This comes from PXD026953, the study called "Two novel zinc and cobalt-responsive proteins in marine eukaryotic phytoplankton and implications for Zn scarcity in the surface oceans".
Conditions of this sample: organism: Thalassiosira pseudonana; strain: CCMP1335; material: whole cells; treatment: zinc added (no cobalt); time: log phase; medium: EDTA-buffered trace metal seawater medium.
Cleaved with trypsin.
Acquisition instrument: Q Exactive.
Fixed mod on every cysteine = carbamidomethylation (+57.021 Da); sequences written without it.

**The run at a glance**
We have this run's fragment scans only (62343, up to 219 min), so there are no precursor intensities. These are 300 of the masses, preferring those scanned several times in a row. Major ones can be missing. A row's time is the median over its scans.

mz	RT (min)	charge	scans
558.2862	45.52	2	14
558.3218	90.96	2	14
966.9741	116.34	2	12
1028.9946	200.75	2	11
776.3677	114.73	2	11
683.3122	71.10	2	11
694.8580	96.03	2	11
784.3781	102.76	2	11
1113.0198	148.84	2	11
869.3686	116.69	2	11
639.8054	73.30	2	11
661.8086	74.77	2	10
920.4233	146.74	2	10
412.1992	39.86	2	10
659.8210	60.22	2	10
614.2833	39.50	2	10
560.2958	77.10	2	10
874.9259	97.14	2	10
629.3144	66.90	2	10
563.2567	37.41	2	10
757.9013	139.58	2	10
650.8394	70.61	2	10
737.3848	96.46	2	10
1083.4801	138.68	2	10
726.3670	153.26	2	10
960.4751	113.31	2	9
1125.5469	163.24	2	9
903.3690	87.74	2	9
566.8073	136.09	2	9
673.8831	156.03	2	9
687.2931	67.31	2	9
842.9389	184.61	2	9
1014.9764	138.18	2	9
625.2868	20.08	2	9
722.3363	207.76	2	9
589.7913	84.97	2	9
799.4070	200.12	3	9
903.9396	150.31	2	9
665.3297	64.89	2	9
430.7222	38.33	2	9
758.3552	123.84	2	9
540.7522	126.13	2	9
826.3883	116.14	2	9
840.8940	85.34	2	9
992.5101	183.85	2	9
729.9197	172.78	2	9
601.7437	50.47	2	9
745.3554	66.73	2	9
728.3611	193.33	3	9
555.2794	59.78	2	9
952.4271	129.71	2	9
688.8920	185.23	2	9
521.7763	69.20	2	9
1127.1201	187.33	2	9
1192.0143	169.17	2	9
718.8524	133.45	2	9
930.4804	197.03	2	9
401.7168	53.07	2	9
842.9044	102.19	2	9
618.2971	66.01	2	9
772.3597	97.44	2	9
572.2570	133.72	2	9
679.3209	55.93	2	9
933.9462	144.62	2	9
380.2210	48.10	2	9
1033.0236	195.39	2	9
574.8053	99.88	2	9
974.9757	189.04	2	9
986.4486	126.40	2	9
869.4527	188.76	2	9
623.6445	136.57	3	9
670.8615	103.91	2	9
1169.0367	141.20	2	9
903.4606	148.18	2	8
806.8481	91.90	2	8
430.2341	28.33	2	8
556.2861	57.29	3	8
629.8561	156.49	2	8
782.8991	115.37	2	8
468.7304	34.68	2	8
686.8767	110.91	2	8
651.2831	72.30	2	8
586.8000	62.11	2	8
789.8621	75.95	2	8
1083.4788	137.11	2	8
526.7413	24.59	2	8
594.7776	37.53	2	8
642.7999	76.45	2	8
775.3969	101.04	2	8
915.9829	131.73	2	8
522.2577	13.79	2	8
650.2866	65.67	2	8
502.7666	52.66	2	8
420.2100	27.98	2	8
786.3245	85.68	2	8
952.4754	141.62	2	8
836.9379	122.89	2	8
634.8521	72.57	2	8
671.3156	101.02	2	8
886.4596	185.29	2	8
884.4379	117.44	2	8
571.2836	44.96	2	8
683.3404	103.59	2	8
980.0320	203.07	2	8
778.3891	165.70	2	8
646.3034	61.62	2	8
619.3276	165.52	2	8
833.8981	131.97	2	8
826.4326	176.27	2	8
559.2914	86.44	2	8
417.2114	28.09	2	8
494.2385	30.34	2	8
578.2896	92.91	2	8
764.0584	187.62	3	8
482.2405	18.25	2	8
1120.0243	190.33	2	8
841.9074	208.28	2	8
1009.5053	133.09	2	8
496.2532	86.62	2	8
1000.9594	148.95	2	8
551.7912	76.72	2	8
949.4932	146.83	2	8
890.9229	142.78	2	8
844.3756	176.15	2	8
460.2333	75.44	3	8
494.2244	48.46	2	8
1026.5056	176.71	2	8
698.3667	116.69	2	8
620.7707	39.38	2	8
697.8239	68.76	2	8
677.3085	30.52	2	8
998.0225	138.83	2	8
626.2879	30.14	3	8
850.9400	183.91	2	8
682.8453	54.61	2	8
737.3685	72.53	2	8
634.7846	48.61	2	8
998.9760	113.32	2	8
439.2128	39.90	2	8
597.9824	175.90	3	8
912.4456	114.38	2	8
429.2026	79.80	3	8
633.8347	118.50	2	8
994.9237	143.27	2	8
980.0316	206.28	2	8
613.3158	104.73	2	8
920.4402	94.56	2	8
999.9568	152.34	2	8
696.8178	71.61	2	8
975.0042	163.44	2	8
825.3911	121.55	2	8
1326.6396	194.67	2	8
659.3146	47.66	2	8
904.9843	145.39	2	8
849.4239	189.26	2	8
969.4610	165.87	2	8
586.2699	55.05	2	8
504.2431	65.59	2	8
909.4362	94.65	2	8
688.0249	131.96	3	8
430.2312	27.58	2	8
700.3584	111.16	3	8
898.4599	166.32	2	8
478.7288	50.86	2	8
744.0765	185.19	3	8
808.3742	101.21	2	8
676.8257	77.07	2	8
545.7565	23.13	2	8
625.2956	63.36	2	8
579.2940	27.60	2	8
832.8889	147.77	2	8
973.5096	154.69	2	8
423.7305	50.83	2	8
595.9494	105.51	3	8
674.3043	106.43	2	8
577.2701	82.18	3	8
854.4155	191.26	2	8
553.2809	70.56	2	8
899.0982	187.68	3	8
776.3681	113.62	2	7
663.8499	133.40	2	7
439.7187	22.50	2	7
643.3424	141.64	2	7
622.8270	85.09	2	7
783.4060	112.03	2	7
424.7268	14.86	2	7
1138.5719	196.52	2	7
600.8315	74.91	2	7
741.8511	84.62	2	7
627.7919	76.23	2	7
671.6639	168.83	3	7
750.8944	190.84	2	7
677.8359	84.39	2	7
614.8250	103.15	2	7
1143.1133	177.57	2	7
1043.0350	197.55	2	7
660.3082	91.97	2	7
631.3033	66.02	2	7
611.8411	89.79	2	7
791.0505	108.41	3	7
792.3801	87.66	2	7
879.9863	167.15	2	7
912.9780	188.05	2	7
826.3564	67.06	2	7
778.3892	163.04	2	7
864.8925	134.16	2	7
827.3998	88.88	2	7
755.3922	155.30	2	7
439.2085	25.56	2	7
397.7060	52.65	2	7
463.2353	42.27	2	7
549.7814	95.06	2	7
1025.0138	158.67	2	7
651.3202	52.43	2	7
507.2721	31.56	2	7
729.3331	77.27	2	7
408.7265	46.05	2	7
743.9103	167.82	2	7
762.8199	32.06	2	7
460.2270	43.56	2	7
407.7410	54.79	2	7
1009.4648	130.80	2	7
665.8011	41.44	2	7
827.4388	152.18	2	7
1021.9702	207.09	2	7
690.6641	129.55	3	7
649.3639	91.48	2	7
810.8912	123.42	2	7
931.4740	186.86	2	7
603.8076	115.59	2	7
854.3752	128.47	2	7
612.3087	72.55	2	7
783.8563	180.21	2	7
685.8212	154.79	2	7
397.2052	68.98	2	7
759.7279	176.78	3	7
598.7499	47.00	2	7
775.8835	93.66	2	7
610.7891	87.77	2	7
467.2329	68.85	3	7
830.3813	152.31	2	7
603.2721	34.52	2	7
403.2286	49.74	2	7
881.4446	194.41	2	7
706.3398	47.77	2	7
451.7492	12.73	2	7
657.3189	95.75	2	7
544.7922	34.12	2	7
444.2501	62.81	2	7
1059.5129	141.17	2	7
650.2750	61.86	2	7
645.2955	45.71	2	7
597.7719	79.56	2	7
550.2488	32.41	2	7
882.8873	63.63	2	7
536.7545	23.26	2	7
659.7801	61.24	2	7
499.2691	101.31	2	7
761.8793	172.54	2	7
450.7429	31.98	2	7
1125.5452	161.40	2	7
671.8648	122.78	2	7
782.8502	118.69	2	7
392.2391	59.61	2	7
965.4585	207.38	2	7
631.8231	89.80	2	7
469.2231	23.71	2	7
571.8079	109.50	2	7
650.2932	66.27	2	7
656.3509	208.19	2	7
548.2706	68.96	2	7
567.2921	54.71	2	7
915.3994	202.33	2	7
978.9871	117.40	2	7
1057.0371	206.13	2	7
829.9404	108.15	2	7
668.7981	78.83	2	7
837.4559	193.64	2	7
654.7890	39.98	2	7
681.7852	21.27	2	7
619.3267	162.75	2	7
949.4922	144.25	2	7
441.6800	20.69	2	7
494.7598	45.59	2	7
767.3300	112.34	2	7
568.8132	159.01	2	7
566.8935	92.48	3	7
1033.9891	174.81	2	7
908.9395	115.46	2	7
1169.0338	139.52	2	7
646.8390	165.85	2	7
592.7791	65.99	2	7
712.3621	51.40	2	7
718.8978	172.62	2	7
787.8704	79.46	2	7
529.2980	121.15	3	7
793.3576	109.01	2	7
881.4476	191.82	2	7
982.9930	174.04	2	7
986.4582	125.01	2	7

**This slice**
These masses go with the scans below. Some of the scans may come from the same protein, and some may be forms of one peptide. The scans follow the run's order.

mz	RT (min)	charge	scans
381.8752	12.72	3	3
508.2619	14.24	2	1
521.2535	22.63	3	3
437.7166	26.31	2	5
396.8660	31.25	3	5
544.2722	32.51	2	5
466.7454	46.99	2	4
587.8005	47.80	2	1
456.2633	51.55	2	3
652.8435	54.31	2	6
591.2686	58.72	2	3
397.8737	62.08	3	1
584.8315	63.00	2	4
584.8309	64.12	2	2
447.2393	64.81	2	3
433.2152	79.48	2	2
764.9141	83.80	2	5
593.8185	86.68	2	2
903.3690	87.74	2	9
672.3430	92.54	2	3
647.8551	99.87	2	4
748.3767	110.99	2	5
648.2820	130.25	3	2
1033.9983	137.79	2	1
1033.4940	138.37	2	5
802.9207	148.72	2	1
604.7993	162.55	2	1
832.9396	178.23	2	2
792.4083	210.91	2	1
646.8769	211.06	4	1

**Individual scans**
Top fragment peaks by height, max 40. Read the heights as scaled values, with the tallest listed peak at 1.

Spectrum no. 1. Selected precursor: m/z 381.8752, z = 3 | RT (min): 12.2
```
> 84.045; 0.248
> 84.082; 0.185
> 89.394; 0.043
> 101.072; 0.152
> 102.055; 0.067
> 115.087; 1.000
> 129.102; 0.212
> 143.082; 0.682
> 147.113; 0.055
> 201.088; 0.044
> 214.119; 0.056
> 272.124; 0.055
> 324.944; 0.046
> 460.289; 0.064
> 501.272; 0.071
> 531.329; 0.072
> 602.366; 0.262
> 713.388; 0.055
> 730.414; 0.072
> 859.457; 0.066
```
Best hit: AAAAEQAAANKK
Chance of being right: 99%
Protein: Uncharacterized protein (THAPSDRAFT_9394, B8CB74, Thalassiosira pseudonana)
Ions assigned: Imm-E-H2O at 84.045, Imm-K-NH3 at 84.082, Imm-Q at 101.072, Imm-E at 102.055, a2 at 115.087, y1-H2O at 129.102, b2 at 143.082, y1 at 147.113, internal AE at 201.088, b3 at 214.119, internal AAE at 272.124, y4 at 460.289, y10++ at 501.272, y5 at 531.329, y6 at 602.366, y7-NH3 at 713.388, y7 at 730.414, y8 at 859.457

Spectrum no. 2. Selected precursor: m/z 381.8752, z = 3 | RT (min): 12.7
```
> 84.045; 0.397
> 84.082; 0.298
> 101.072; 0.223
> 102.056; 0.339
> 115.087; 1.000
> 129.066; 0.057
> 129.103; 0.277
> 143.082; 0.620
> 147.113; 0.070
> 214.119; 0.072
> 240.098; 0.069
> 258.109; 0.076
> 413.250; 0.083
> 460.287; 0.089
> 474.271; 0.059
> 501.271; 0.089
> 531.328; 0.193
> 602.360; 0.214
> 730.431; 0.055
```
Same precursor as scan 1. The peaks in common include scan 1's b2, b3, y1, y4, y5, y6, y7 and y10++.
Best hit: AAAAEQAAANKK
Chance of being right: 99%
Protein: Uncharacterized protein (THAPSDRAFT_9394, B8CB74, Thalassiosira pseudonana)
Ions assigned: Imm-E-H2O at 84.045, Imm-K-NH3 at 84.082, Imm-Q at 101.072, Imm-E at 102.056, a2 at 115.087, y1-H2O at 129.103, b2 at 143.082, y1 at 147.113, b3 at 214.119, internal EQ-H2O at 240.098, internal EQ at 258.109, y4 at 460.287, y10++ at 501.271, y5 at 531.328, y6 at 602.360, y7 at 730.431

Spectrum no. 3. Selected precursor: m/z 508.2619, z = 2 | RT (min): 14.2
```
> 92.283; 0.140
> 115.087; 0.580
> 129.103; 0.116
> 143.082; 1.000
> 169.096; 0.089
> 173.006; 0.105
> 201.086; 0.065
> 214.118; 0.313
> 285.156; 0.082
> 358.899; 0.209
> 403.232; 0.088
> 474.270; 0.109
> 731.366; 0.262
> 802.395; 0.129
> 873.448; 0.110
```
Against scan 1, the neutral mass is about 128.09 Da lighter. The peaks in common include scan 1's b2 and b3. Shifted by that mass: scan 1's y5 to 403.232 (y4 here), y6 to 474.270 (y5 here), y8 to 731.366 (y7 here).
Best hit: AAAAEQAAANK
Chance of being right: 99%
Protein: Uncharacterized protein (THAPSDRAFT_9394, B8CB74, Thalassiosira pseudonana)
Ions assigned: a2 at 115.087, y1-H2O at 129.103, b2 at 143.082, internal AE at 201.086, b3 at 214.118, b4 at 285.156, y4 at 403.232, y5 at 474.270, y7 at 731.366, y8 at 802.395, y9 at 873.448

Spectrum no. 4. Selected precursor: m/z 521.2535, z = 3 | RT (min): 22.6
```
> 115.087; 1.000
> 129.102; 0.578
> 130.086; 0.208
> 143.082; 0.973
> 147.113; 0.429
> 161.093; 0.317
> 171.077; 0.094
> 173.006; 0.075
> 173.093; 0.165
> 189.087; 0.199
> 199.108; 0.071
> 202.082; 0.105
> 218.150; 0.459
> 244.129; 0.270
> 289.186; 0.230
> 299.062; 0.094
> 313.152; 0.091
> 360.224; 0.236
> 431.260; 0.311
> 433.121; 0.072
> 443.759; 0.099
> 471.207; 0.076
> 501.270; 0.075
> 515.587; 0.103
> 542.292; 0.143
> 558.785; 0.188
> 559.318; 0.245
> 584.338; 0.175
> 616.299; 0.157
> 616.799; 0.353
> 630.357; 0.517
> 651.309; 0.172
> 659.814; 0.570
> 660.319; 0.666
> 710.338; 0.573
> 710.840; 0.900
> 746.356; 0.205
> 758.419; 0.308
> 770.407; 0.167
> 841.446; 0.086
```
Best hit: AATSDDDKQAQAAAAK
Chance of being right: 99%
Protein: Uncharacterized protein (THAPSDRAFT_9394, B8CB74, Thalassiosira pseudonana)
Ions assigned: a2 at 115.087, y1-H2O at 129.102, y1-NH3 at 130.086, b2 at 143.082, y1 at 147.113, internal TS-CO at 161.093, internal TS-H2O at 171.077, internal AT at 173.093, internal TS at 189.087, y2 at 218.150, b3 at 244.129, y3 at 289.186, b4-H2O at 313.152, y4 at 360.224, y5 at 431.260, internal SDDD at 433.121, y9++ at 443.759, y10++ at 501.270, y6-NH3 at 542.292, y11++ at 558.785, y6 at 559.318, y12++ at 616.299, y7 at 630.357, y13++ at 659.814, y13++ isotope at 660.319, y14++ at 710.338, y14++ isotope at 710.840, y8 at 758.419

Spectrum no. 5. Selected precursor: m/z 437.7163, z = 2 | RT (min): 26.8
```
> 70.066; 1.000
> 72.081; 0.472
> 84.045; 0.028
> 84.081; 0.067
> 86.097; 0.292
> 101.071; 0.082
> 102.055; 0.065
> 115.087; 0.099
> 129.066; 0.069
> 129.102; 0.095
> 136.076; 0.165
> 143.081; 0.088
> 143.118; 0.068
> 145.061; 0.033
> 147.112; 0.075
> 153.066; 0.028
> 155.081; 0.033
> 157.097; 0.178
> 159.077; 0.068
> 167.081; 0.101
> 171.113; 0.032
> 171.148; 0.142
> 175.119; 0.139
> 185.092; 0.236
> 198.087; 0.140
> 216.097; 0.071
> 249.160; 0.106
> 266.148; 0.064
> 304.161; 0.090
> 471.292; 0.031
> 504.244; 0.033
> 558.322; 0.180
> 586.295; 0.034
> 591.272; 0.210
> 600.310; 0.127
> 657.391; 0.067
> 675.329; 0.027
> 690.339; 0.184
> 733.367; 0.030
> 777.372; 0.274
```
Best hit: PSVSAEER
Chance of being right: 99%
Protein: Uncharacterized protein (THAPSDRAFT_9394, B8CB74, Thalassiosira pseudonana)
Ions assigned: Imm-P at 70.066, Imm-V at 72.081, Imm-E-H2O at 84.045, Imm-E at 102.055, a2 at 157.097, internal SA at 159.077, b2-H2O at 167.081, y1 at 175.119, b2 at 185.092, b3-H2O at 266.148, y2 at 304.161, y4 at 504.244, y5 at 591.272, y6 at 690.339, y7 at 777.372

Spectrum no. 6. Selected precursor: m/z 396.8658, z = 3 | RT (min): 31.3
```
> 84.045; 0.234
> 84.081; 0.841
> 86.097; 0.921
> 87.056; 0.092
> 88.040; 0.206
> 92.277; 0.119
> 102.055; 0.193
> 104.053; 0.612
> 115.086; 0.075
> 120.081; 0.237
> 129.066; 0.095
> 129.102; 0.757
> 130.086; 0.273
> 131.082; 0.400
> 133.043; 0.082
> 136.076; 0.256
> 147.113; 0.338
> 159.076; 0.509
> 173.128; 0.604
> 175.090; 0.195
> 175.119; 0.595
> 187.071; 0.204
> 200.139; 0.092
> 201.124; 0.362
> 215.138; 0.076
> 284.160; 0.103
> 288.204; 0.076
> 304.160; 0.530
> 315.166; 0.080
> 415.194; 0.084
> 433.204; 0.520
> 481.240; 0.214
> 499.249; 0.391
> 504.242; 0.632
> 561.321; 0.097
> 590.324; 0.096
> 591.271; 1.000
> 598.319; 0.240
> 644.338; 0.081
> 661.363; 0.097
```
Compared with scan 5, the neutral mass is about 314.16 Da heavier. The peaks in common include that scan's y1, y2, y4 and y5. Moved by the same mass: that scan's b2 to 499.249 (b5 here).
Best hit: DAKPSVSAEER
Chance of being right: 99%
Protein: Uncharacterized protein (THAPSDRAFT_9394, B8CB74, Thalassiosira pseudonana)
Ions assigned: Imm-E-H2O at 84.045, Imm-K-NH3 at 84.081, a1 at 88.040, Imm-E at 102.055, a2 at 159.076, y1 at 175.119, b2 at 187.071, internal AK at 200.139, internal PSV at 284.160, y2 at 304.160, b3 at 315.166, y3-H2O at 415.194, y3 at 433.204, b5-H2O at 481.240, b5 at 499.249, y4 at 504.242, y5 at 591.271, b6 at 598.319

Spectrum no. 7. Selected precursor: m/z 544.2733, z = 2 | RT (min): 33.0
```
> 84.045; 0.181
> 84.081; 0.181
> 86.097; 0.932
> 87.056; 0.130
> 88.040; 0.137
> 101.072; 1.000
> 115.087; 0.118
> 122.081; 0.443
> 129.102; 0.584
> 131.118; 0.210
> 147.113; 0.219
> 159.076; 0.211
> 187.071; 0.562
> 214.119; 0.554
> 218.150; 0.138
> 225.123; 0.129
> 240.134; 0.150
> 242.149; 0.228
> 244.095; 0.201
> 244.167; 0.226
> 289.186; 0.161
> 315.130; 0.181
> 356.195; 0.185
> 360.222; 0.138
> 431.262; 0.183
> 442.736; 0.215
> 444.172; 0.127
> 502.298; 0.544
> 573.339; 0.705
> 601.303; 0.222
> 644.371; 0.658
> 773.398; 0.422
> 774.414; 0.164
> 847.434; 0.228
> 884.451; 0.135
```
Best hit: ADQEAAAAAAAK
Chance of being right: 99%
Protein: Uncharacterized protein (THAPSDRAFT_9394, B8CB74, Thalassiosira pseudonana)
Ions assigned: Imm-E-H2O at 84.045, Imm-K-NH3 at 84.081, Imm-D at 88.040, Imm-Q at 101.072, y1-H2O at 129.102, y1 at 147.113, a2 at 159.076, b2 at 187.071, internal AAA at 214.119, y2 at 218.150, y3 at 289.186, b3 at 315.130, y4 at 360.222, y5 at 431.262, b4 at 444.172, y6 at 502.298, y7 at 573.339, y8 at 644.371, y10-NH3 at 884.451

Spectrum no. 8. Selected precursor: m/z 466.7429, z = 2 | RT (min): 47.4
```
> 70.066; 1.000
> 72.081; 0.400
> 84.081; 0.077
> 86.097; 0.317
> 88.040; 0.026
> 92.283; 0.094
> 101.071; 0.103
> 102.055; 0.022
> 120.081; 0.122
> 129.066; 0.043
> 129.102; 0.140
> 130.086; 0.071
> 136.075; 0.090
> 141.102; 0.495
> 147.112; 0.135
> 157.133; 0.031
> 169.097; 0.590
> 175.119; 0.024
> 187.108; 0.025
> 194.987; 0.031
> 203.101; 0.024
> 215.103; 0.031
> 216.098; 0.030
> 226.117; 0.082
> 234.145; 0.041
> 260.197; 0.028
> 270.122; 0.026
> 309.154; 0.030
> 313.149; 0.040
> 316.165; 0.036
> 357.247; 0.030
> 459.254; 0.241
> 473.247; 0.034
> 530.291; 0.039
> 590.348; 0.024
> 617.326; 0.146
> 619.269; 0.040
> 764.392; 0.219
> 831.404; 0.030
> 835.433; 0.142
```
Best hit: PAFSAPQSK
Chance of being right: 99%
Protein: Uncharacterized protein (THAPSDRAFT_9394, B8CB74, Thalassiosira pseudonana)
Ions assigned: Imm-P at 70.066, Imm-K-NH3 at 84.081, Imm-Q at 101.071, Imm-F at 120.081, y1-H2O at 129.102, y1-NH3 at 130.086, a2 at 141.102, y1 at 147.112, b2 at 169.097, internal QS at 216.098, internal PQ at 226.117, y2 at 234.145, internal PQS at 313.149, b3 at 316.165, y4 at 459.254, y5 at 530.291, y6 at 617.326, y7 at 764.392, y8 at 835.433

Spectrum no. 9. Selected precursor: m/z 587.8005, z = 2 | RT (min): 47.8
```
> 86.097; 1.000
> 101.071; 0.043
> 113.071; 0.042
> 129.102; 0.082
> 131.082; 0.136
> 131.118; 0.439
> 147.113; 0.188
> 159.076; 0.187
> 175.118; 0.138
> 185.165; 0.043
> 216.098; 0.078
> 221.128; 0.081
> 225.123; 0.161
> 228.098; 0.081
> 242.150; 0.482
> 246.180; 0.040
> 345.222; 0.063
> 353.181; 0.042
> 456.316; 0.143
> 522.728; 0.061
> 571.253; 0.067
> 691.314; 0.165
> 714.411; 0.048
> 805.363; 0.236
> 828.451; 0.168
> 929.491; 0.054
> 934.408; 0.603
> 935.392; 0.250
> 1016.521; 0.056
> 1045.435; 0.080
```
Best hit: ASSTNEEPLVK
Chance of being right: 99%
Protein: Aminomethyltransferase (GDCT, B8C809, Thalassiosira pseudonana)
Ions assigned: Imm-L/I at 86.097, y1-H2O at 129.102, a2 at 131.082, y1 at 147.113, b2 at 159.076, b3-H2O at 228.098, y2 at 246.180, y4 at 456.316, y7 at 828.451, y8 at 929.491, y9 at 1016.521

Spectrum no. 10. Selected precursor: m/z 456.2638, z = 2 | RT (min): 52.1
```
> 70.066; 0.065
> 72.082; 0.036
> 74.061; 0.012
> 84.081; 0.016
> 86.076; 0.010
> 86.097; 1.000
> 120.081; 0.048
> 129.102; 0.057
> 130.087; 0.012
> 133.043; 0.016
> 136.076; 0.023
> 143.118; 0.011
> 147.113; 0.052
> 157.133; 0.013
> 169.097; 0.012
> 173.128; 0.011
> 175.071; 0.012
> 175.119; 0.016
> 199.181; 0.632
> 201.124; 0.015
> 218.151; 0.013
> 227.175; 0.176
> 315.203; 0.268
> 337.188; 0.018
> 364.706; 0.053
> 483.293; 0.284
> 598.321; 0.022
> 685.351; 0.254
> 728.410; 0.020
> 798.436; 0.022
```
Best hit: LLSDPAPAK
Chance of being right: 99%
Protein: Uncharacterized protein (THAPSDRAFT_9394, B8CB74, Thalassiosira pseudonana)
Ions assigned: Imm-P at 70.066, Imm-K-NH3 at 84.081, Imm-L/I at 86.097, y1-H2O at 129.102, y1-NH3 at 130.087, y1 at 147.113, internal PA at 169.097, a2 at 199.181, y2-NH3 at 201.124, y2 at 218.151, b2 at 227.175, y3 at 315.203, internal PAPA at 337.188, y5 at 483.293, y6 at 598.321, y7 at 685.351, y8 at 798.436

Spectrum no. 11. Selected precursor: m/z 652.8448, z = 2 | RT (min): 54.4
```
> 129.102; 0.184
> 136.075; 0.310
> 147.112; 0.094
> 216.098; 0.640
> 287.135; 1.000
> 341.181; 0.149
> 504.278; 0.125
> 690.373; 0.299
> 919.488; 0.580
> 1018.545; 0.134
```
Best hit: TNAVTQSVANTAK
Chance of being right: 99%
Protein: Sugar phosphate transporter domain-containing protein (THAPSDRAFT_bd1154, B8LE40, Thalassiosira pseudonana)
Ions assigned: y1-H2O at 129.102, y1 at 147.112, b2 at 216.098, b3 at 287.135, y5 at 504.278, y7 at 690.373, y9 at 919.488, y10 at 1018.545

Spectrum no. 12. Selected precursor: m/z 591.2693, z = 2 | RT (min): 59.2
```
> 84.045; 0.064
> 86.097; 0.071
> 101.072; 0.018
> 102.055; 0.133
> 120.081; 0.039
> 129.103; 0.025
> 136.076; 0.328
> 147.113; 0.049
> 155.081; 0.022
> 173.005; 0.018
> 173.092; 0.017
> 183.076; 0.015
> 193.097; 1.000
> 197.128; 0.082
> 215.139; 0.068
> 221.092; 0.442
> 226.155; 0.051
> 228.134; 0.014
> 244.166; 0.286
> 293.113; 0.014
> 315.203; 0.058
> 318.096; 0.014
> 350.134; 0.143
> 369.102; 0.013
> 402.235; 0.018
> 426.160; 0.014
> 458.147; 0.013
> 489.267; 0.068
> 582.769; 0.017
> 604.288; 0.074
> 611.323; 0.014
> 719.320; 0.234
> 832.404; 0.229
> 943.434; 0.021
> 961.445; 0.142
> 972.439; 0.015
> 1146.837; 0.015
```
Best hit: GYEIDDSSAPK
Chance of being right: 99%
Protein: Uncharacterized protein (THAPSDRAFT_9394, B8CB74, Thalassiosira pseudonana)
Ions assigned: Imm-E-H2O at 84.045, Imm-L/I at 86.097, Imm-E at 102.055, y1-H2O at 129.103, Imm-Y at 136.076, y1 at 147.113, a2 at 193.097, b2 at 221.092, y2-H2O at 226.155, y2 at 244.166, internal YE at 293.113, y3 at 315.203, internal DDS at 318.096, b3 at 350.134, y4 at 402.235, y5 at 489.267, y6 at 604.288, y7 at 719.320, y8 at 832.404, y9-H2O at 943.434, y9 at 961.445

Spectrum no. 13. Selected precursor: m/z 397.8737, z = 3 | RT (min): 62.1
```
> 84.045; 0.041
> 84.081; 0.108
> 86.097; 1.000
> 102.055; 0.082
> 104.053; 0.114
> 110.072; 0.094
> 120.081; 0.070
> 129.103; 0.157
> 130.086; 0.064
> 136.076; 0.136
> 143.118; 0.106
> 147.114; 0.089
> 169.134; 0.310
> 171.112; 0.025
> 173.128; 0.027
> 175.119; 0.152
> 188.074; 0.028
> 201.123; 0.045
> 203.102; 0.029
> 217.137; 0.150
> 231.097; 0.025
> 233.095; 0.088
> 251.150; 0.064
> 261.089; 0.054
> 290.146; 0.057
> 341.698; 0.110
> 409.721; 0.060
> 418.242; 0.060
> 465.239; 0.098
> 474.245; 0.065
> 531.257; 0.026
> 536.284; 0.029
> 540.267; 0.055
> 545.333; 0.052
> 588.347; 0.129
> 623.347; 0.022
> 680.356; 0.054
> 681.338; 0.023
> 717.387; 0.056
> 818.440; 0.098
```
Best hit: LMETEGLKDR
Chance of being right: 99%
Protein: Sugar phosphate transporter domain-containing protein (THAPSDRAFT_bd1154, B8LE40, Thalassiosira pseudonana)
Ions assigned: Imm-E-H2O at 84.045, Imm-K-NH3 at 84.081, Imm-L/I at 86.097, Imm-E at 102.055, Imm-M at 104.053, internal GL-CO at 143.118, internal GL at 171.112, y1 at 175.119, internal ET-CO at 203.102, a2 at 217.137, internal ET at 231.097, internal ME-CO at 233.095, internal ME at 261.089, y2 at 290.146, y7++ at 409.721, y3 at 418.242, y8-H2O++ at 465.239, y8++ at 474.245, y9-NH3++ at 531.257, y5 at 588.347, y6 at 717.387, y7 at 818.440

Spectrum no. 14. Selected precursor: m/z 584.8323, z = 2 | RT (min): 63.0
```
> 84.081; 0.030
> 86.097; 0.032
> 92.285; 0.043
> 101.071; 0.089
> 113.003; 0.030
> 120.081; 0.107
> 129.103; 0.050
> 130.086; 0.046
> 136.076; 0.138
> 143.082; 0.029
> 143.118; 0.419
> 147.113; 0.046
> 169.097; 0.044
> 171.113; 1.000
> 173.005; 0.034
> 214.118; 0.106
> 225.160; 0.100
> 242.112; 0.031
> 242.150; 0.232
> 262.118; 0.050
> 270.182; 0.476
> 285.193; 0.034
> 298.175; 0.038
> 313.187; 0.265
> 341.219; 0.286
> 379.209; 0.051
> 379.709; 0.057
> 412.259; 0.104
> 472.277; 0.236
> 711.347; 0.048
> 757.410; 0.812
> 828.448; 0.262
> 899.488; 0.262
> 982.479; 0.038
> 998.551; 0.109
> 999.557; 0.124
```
Best hit: AVVAAPSTPVEK
Chance of being right: 99%
Protein: Uncharacterized protein (THAPSDRAFT_9394, B8CB74, Thalassiosira pseudonana)
Ions assigned: Imm-K-NH3 at 84.081, y1-H2O at 129.103, y1-NH3 at 130.086, internal AA at 143.082, a2 at 143.118, y1 at 147.113, internal AP at 169.097, b2 at 171.113, internal VAA at 242.150, b3 at 270.182, internal TPV at 298.175, b4 at 341.219, y7++ at 379.209, b5 at 412.259, y4 at 472.277, y7 at 757.410, y8 at 828.448, y9 at 899.488, y10 at 998.551, y10 isotope at 999.557

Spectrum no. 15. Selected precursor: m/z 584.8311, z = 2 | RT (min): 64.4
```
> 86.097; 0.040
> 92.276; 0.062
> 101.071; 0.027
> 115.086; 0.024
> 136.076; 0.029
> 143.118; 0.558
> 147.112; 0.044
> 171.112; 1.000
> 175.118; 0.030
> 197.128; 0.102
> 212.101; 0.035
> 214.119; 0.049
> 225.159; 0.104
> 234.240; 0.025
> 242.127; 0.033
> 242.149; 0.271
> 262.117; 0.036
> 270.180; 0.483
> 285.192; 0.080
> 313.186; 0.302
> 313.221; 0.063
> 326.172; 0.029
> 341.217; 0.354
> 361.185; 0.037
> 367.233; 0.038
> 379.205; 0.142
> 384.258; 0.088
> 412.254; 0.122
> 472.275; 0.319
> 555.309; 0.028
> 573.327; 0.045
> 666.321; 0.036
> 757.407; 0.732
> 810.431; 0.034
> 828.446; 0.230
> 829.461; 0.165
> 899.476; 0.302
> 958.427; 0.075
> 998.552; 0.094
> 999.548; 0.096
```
The same precursor as scan 14. Shared peaks include scan 14's b5, y1, y4, y7, y7++, y8, y9 and y10.
Best hit: AVVAAPSTPVEK
Chance of being right: 99%
Protein: Uncharacterized protein (THAPSDRAFT_9394, B8CB74, Thalassiosira pseudonana)
Ions assigned: a2 at 143.118, y1 at 147.112, b2 at 171.112, internal PV at 197.128, internal VAA at 242.149, b3 at 270.180, a4 at 313.221, internal PVE at 326.172, b4 at 341.217, y7++ at 379.205, a5 at 384.258, b5 at 412.254, y4 at 472.275, y5-H2O at 555.309, y5 at 573.327, y7 at 757.407, y8-H2O at 810.431, y8 at 828.446, y9 at 899.476, y10 at 998.552, y10 isotope at 999.548

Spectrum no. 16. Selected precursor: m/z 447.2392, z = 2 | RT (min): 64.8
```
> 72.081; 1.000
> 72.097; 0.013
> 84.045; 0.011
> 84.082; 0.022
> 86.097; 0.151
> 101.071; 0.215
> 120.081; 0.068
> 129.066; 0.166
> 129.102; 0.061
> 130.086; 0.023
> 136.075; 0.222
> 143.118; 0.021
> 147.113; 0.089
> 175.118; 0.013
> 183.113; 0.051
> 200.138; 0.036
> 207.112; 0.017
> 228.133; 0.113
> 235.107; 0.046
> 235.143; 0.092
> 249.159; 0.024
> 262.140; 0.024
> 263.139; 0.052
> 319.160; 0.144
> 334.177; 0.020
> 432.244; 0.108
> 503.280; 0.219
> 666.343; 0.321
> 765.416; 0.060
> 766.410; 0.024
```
Best hit: GAVYALGDK
Chance of being right: 99%
Protein: Rieske domain-containing protein (THAPSDRAFT_29842, B8CBE4, Thalassiosira pseudonana)
Ions assigned: Imm-V at 72.081, Imm-K-NH3 at 84.082, Imm-L/I at 86.097, a2 at 101.071, b2 at 129.066, y1-H2O at 129.102, y1-NH3 at 130.086, Imm-Y at 136.075, y1 at 147.113, a3 at 200.138, internal YA-CO at 207.112, b3 at 228.133, internal YA at 235.107, internal VY-CO at 235.143, y2 at 262.140, internal VY at 263.139, y3 at 319.160, internal AVY at 334.177, y4 at 432.244, y5 at 503.280, y6 at 666.343, y7 at 765.416

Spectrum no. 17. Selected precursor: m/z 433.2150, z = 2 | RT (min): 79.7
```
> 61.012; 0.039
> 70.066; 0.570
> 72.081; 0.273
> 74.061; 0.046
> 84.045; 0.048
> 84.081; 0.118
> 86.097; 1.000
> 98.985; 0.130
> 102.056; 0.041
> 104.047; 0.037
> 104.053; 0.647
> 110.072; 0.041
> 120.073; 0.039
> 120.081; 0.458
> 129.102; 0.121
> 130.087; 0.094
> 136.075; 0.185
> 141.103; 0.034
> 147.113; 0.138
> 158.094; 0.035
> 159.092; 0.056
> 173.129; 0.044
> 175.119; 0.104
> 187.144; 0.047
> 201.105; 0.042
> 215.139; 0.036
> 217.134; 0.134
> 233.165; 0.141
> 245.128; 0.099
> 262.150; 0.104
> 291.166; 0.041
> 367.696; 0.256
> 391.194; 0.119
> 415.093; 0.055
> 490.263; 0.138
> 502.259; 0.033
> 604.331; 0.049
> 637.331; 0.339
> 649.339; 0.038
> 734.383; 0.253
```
Best hit: MPFVESR
Chance of being right: 99%
Protein: Aminomethyltransferase (GDCT, B8C809, Thalassiosira pseudonana)
Ions assigned: Imm-P at 70.066, Imm-V at 72.081, Imm-E-H2O at 84.045, Imm-E at 102.056, Imm-M at 104.053, Imm-F at 120.081, y1-NH3 at 158.094, y1 at 175.119, a2 at 201.105, y2-NH3 at 245.128, y2 at 262.150, y6++ at 367.696, y3 at 391.194, y4 at 490.263, y5 at 637.331, y6 at 734.383

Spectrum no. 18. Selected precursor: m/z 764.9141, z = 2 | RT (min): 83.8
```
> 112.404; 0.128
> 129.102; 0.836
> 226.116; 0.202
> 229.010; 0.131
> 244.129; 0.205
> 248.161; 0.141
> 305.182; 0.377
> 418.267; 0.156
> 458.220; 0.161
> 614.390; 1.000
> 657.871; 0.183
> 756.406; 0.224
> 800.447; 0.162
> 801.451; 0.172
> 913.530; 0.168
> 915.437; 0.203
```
Best hit: VDKDGTIADPVLGTK
Chance of being right: 99%
Protein: Rieske domain-containing protein (THAPSDRAFT_29842, B8CBE4, Thalassiosira pseudonana)
Ions assigned: y1-H2O at 129.102, internal DK at 244.129, y2 at 248.161, y3 at 305.182, y4 at 418.267, b4 at 458.220, y6 at 614.390, y13++ at 657.871, precursor-NH3++ at 756.406, y8 at 800.447, y9 at 913.530, b9 at 915.437

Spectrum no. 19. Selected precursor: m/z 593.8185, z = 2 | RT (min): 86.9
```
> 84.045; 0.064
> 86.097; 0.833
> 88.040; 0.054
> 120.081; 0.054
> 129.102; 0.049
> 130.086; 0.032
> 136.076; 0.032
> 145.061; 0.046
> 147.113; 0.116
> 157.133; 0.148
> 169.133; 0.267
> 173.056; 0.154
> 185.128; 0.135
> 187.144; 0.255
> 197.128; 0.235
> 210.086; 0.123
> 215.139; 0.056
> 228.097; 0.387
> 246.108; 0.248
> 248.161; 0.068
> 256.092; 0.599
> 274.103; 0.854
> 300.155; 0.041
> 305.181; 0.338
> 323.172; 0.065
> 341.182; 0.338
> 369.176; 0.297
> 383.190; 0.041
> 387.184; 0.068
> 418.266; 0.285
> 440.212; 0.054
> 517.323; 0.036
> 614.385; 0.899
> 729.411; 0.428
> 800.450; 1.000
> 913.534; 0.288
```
Relative to scan 18, this peptide measures about 342.19 Da lighter. Shared peaks include that scan's y2, y3, y4, y6, y8 and y9.
Best hit: DGTIADPVLGTK
Chance of being right: 99%
Protein: Rieske domain-containing protein (THAPSDRAFT_29842, B8CBE4, Thalassiosira pseudonana)
Ions assigned: Imm-L/I at 86.097, a1 at 88.040, y1-H2O at 129.102, y1-NH3 at 130.086, a2 at 145.061, y1 at 147.113, internal IA-CO at 157.133, internal PV-CO at 169.133, b2 at 173.056, internal IA at 185.128, internal TI-CO at 187.144, internal PV at 197.128, internal TI at 215.139, a3 at 246.108, y2 at 248.161, b3-H2O at 256.092, b3 at 274.103, internal IAD at 300.155, y3 at 305.181, b4-H2O at 369.176, internal ADPV at 383.190, b4 at 387.184, y4 at 418.266, b5-H2O at 440.212, y6 at 614.385, y7 at 729.411, y8 at 800.450, y9 at 913.534

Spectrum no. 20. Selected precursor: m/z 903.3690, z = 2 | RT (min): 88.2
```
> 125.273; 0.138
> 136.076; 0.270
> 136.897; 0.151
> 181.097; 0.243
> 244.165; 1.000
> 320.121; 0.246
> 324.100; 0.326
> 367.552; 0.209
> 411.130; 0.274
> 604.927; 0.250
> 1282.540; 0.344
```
Best hit: YCSLSCGTCDQMVPK
Chance of being right: 90%
Protein: Spermidine synthase (THAPSDRAFT_21371, B8BUZ5, Thalassiosira pseudonana)
Ions assigned: Imm-Y at 136.076, y2 at 244.165, b2 at 324.100, b3 at 411.130, y11 at 1282.540

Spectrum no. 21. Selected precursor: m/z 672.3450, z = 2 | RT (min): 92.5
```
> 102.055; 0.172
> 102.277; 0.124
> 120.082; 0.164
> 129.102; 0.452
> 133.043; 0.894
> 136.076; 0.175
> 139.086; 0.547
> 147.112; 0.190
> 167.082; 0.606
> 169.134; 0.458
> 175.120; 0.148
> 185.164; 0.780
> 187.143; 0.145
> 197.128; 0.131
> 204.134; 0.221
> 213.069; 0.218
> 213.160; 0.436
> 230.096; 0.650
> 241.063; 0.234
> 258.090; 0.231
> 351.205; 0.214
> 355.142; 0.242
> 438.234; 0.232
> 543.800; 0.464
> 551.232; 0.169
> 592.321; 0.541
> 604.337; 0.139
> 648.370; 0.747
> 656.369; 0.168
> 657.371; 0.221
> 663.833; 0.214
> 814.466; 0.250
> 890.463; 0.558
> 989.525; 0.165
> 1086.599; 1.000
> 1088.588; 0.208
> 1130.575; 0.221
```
Best hit: CPPVNQPLSFGK
Chance of being right: 99%
Protein: Rieske domain-containing protein (THAPSDRAFT_29842, B8CBE4, Thalassiosira pseudonana)
Ions assigned: Imm-F at 120.082, y1-H2O at 129.102, a1 at 133.043, y1 at 147.112, internal PV-CO at 169.134, internal PV at 197.128, y2 at 204.134, a2 at 230.096, b2 at 258.090, y3 at 351.205, b3 at 355.142, y4 at 438.234, y10++ at 543.800, b5-NH3 at 551.232, y11++ at 592.321, y6 at 648.370, precursor-NH3++ at 663.833, y8 at 890.463, y10 at 1086.599

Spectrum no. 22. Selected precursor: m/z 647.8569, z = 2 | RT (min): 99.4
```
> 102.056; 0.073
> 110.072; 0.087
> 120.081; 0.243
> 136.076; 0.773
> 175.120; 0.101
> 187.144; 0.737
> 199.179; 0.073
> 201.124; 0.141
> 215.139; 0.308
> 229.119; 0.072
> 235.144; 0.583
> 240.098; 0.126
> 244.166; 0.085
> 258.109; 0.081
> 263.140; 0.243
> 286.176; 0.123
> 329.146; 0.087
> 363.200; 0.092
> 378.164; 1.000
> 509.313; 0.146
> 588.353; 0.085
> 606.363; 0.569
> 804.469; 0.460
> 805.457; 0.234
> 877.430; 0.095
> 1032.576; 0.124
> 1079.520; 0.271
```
Best hit: YVDLPTPPPAPK
Chance of being right: 99%
Protein: Uncharacterized protein (THAPSDRAFT_9394, B8CB74, Thalassiosira pseudonana)
Ions assigned: Imm-Y at 136.076, internal DL-CO at 201.124, internal DL at 229.119, a2 at 235.144, y2 at 244.166, b2 at 263.140, b3 at 378.164, y5 at 509.313, y6 at 606.363, y8 at 804.469, y10 at 1032.576

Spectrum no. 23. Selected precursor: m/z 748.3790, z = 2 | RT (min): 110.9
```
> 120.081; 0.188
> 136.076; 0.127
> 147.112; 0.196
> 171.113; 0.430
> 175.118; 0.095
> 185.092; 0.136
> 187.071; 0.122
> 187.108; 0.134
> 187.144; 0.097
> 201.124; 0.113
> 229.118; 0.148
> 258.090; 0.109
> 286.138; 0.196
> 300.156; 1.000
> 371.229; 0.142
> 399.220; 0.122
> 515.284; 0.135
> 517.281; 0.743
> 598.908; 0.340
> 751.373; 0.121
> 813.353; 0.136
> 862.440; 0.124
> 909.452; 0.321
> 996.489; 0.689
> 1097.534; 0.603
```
Best hit: IGEVTSGTFSPCLK
Chance of being right: 99%
Protein: Aminomethyltransferase (GDCT, B8C809, Thalassiosira pseudonana)
Ions assigned: Imm-F at 120.081, y1 at 147.112, b2 at 171.113, internal SP at 185.092, internal GE at 187.071, internal VT at 201.124, internal EV at 229.118, internal PC at 258.090, internal GEV at 286.138, b3 at 300.156, a4 at 371.229, b4 at 399.220, y4 at 517.281, y6 at 751.373, y8 at 909.452, y9 at 996.489, y10 at 1097.534

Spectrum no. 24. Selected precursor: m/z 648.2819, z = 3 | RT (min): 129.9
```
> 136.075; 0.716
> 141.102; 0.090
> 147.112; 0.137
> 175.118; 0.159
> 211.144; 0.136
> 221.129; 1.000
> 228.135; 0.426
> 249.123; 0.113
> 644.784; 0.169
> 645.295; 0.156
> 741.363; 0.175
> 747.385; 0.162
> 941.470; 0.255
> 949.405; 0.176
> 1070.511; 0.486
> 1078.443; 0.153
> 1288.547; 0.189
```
Best hit: TFEYNPLEDEEEHYK
Chance of being right: 90%
Protein: Spermidine synthase (THAPSDRAFT_21371, B8BUZ5, Thalassiosira pseudonana)
Ions assigned: Imm-Y at 136.075, y1 at 147.112, internal PL at 211.144, a2 at 221.129, b2 at 249.123, y10++ at 644.784, y7 at 949.405, y8 at 1078.443, y10 at 1288.547

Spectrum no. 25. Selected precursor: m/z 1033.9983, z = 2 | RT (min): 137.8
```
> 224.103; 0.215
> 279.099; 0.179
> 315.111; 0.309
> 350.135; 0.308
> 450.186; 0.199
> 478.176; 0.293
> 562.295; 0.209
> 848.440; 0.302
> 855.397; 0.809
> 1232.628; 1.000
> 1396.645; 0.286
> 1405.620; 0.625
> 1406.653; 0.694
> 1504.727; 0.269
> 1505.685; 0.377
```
Best hit: YDALVVGTPTWNTGADTER at M+1
Chance of being right: 60%
Alternative assignments: anything else (40%)
Protein: Flavodoxin-like domain-containing protein (THAPSDRAFT_28635, B8C5W0, Thalassiosira pseudonana), if the peptide is right
Ions assigned: b2 at 279.099, b3 at 350.135, b5 at 562.295, y13 at 1405.620, y14 at 1504.727

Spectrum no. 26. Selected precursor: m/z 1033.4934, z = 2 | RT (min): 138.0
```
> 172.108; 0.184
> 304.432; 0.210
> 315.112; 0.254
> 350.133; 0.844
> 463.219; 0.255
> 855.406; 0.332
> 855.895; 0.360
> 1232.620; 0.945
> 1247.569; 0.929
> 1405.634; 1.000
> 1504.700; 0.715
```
Best hit: YDALVVGTPTWNTGADTER
Chance of being right: 90%
Protein: Flavodoxin-like domain-containing protein (THAPSDRAFT_28635, B8C5W0, Thalassiosira pseudonana)
Ions assigned: b3 at 350.133, b4 at 463.219, y11 at 1247.569, y13 at 1405.634, y14 at 1504.700

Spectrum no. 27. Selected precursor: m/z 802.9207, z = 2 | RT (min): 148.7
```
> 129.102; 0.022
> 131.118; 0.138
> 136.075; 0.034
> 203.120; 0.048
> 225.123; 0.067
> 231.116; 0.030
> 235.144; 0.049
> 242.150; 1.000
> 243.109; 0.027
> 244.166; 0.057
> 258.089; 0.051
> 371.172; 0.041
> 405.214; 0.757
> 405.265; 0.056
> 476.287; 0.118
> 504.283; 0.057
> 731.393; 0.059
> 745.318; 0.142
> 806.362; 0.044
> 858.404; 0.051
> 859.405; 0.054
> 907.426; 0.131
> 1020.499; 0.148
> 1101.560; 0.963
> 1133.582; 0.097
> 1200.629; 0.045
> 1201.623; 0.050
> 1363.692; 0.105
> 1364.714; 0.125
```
Best hit: LQYVPCISTADLPK
Chance of being right: 90%
Protein: Rieske domain-containing protein (THAPSDRAFT_29842, B8CBE4, Thalassiosira pseudonana)
Ions assigned: y1-H2O at 129.102, Imm-Y at 136.075, b2-NH3 at 225.123, b2 at 242.150, y2 at 244.166, internal PC at 258.089, internal PCI at 371.172, b3 at 405.214, a4 at 476.287, b4 at 504.283, y7 at 731.393, y10 at 1101.560, y11 at 1200.629, y11 isotope at 1201.623, y12 at 1363.692

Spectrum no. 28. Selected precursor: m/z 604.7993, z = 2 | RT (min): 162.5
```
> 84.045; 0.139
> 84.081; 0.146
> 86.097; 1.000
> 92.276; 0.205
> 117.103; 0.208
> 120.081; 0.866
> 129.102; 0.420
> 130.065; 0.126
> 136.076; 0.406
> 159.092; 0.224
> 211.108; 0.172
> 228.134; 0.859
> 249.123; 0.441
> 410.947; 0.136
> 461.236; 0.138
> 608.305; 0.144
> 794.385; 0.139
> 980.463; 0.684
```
Best hit: VQWWFGDAAK at M+1
Chance of being right: 90%
Protein: Spermidine synthase (THAPSDRAFT_21371, B8BUZ5, Thalassiosira pseudonana)
Ions assigned: Imm-Q-NH3 at 84.045, Imm-K-NH3 at 84.081, Imm-F at 120.081, y1-H2O at 129.102, Imm-W at 159.092, b2-NH3 at 211.108, b2 at 228.134, y5 at 461.236, y6 at 608.305, y7 at 794.385, y8 at 980.463

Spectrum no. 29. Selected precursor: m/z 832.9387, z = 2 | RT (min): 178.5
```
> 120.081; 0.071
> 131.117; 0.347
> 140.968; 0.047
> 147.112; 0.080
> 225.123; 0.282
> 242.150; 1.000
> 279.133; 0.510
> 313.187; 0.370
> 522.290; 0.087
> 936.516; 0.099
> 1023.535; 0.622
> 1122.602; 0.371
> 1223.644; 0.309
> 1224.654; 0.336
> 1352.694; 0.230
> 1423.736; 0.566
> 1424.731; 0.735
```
Best hit: LQAETVSAETLDFLK
Chance of being right: 99%
Protein: Uncharacterized protein (THAPSDRAFT_9394, B8CB74, Thalassiosira pseudonana)
Ions assigned: Imm-F at 120.081, y1 at 147.112, b2-NH3 at 225.123, b2 at 242.150, b3 at 313.187, y4 at 522.290, y9 at 1023.535, y10 at 1122.602, y11 at 1223.644, y11 isotope at 1224.654, y12 at 1352.694, y13 at 1423.736, y13 isotope at 1424.731

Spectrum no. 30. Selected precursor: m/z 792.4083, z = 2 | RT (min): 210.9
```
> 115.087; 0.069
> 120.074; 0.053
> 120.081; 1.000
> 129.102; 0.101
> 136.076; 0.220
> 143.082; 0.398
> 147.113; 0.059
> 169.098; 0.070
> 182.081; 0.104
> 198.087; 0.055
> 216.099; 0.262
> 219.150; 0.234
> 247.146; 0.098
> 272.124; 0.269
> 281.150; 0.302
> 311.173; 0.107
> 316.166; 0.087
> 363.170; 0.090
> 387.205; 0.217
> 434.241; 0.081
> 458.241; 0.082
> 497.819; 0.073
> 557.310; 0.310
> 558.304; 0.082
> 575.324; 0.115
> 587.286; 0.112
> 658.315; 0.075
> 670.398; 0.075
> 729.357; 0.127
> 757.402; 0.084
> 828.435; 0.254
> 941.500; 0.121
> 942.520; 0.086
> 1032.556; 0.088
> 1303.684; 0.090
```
Best hit: AAEPAFAAVLSQFVY
Chance of being right: 99%
Protein: Sugar phosphate transporter domain-containing protein (THAPSDRAFT_bd1154, B8LE40, Thalassiosira pseudonana)
Ions assigned: a2 at 115.087, Imm-F at 120.081, Imm-Y at 136.076, b2 at 143.082, internal PA at 169.098, y1 at 182.081, internal SQ-H2O at 198.087, internal SQ at 216.099, internal FV-CO at 219.150, internal FV at 247.146, b3 at 272.124, y2 at 281.150, internal PAF at 316.166, internal SQF at 363.170, internal PAFA at 387.205, internal PAFAA at 458.241, internal PAFAAV at 557.310, b6 at 587.286, b7 at 658.315, b8 at 729.357, b9 at 828.435, b10 at 941.500, b13 at 1303.684

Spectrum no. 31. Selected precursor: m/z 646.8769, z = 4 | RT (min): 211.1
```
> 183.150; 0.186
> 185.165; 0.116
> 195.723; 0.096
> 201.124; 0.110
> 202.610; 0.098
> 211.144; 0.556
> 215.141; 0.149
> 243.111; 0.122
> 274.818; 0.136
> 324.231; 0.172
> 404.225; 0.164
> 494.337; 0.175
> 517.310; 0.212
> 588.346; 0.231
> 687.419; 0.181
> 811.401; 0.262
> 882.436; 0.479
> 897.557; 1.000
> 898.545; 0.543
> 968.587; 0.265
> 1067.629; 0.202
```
Best hit: DPNAGTVGVALGAAPLLVAPLVALSAAR
Chance of being right: 90%
Protein: Uncharacterized protein (THAPSDRAFT_9394, B8CB74, Thalassiosira pseudonana)
Ions assigned: internal PL-CO at 183.150, internal TV at 201.124, internal PL at 211.144, internal NAG at 243.111, internal PLL at 324.231, y4 at 404.225, internal PLLVA at 494.337, y5 at 517.310, y6 at 588.346, y7 at 687.419, b9 at 811.401, b10 at 882.436, y9 at 897.557, y10 at 968.587

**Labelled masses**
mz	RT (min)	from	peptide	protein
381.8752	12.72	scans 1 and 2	AAAAEQAAANKK	Uncharacterized protein (B8CB74)
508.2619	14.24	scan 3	AAAAEQAAANK	Uncharacterized protein (B8CB74)
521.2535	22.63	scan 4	AATSDDDKQAQAAAAK	Uncharacterized protein (B8CB74)
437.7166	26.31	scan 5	PSVSAEER	Uncharacterized protein (B8CB74)
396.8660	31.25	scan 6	DAKPSVSAEER	Uncharacterized protein (B8CB74)
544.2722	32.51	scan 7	ADQEAAAAAAAK	Uncharacterized protein (B8CB74)
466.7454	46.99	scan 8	PAFSAPQSK	Uncharacterized protein (B8CB74)
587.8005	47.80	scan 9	ASSTNEEPLVK	GDCT
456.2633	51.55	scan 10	LLSDPAPAK	Uncharacterized protein (B8CB74)
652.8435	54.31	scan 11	TNAVTQSVANTAK	Sugar phosphate transporter domain-containing protein (B8LE40)
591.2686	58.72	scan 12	GYEIDDSSAPK	Uncharacterized protein (B8CB74)
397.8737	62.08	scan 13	LMETEGLKDR	Sugar phosphate transporter domain-containing protein (B8LE40)
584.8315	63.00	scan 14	AVVAAPSTPVEK	Uncharacterized protein (B8CB74)
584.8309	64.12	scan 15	AVVAAPSTPVEK	Uncharacterized protein (B8CB74)
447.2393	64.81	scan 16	GAVYALGDK	Rieske domain-containing protein (B8CBE4)
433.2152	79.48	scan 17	MPFVESR	GDCT
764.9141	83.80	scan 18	VDKDGTIADPVLGTK	Rieske domain-containing protein (B8CBE4)
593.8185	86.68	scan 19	DGTIADPVLGTK	Rieske domain-containing protein (B8CBE4)
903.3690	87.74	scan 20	YCSLSCGTCDQMVPK	Spermidine synthase (B8BUZ5)
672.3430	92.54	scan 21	CPPVNQPLSFGK	Rieske domain-containing protein (B8CBE4)
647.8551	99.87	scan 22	YVDLPTPPPAPK	Uncharacterized protein (B8CB74)
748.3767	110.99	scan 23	IGEVTSGTFSPCLK	GDCT
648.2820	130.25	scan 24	TFEYNPLEDEEEHYK	Spermidine synthase (B8BUZ5)
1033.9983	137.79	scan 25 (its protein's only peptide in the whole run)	YDALVVGTPTWNTGADTER at M+1 (uncertain)	Flavodoxin-like domain-containing protein (B8C5W0), if the peptide is right (rests on one peptide)
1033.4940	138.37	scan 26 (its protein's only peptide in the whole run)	YDALVVGTPTWNTGADTER	Flavodoxin-like domain-containing protein (B8C5W0) (rests on one peptide)
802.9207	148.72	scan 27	LQYVPCISTADLPK	Rieske domain-containing protein (B8CBE4)
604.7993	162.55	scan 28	VQWWFGDAAK at M+1	Spermidine synthase (B8BUZ5)
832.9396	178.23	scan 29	LQAETVSAETLDFLK	Uncharacterized protein (B8CB74)
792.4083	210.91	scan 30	AAEPAFAAVLSQFVY	Sugar phosphate transporter domain-containing protein (B8LE40)
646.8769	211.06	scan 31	DPNAGTVGVALGAAPLLVAPLVALSAAR	Uncharacterized protein (B8CB74)

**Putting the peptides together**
- Scans 1, 2, 3, 4, 5, 6, 7, 8, 10, 12, 14, 15, 22, 29 and 31: 13 peptides of Uncharacterized protein (THAPSDRAFT_9394, B8CB74, Thalassiosira pseudonana). These scans cover residues 55-63, 107-118, 142-181, 267-275, 284-294, 359-369, 389-400, 489-504, 594-605 and 647-661 of its 663 residues.
- Scans 9, 17 and 23: 3 peptides of Aminomethyltransferase (GDCT, B8C809, Thalassiosira pseudonana). These scans cover residues 28-38, 358-371 and 406-412 of its 418 residues.
- Scans 11, 13 and 30: 3 peptides of Sugar phosphate transporter domain-containing protein (THAPSDRAFT_bd1154, B8LE40, Thalassiosira pseudonana). These scans cover residues 134-148, 202-211 and 280-292 of its 339 residues.
- Scans 16, 18, 19, 21 and 27: 5 peptides of Rieske domain-containing protein (THAPSDRAFT_29842, B8CBE4, Thalassiosira pseudonana). These scans cover residues 37-50 and 72-107 of its 180 residues.
- Scans 20, 24 and 28: 3 peptides of Spermidine synthase (THAPSDRAFT_21371, B8BUZ5, Thalassiosira pseudonana). These scans cover residues 214-223, 331-345 and 955-969 of its 970 residues.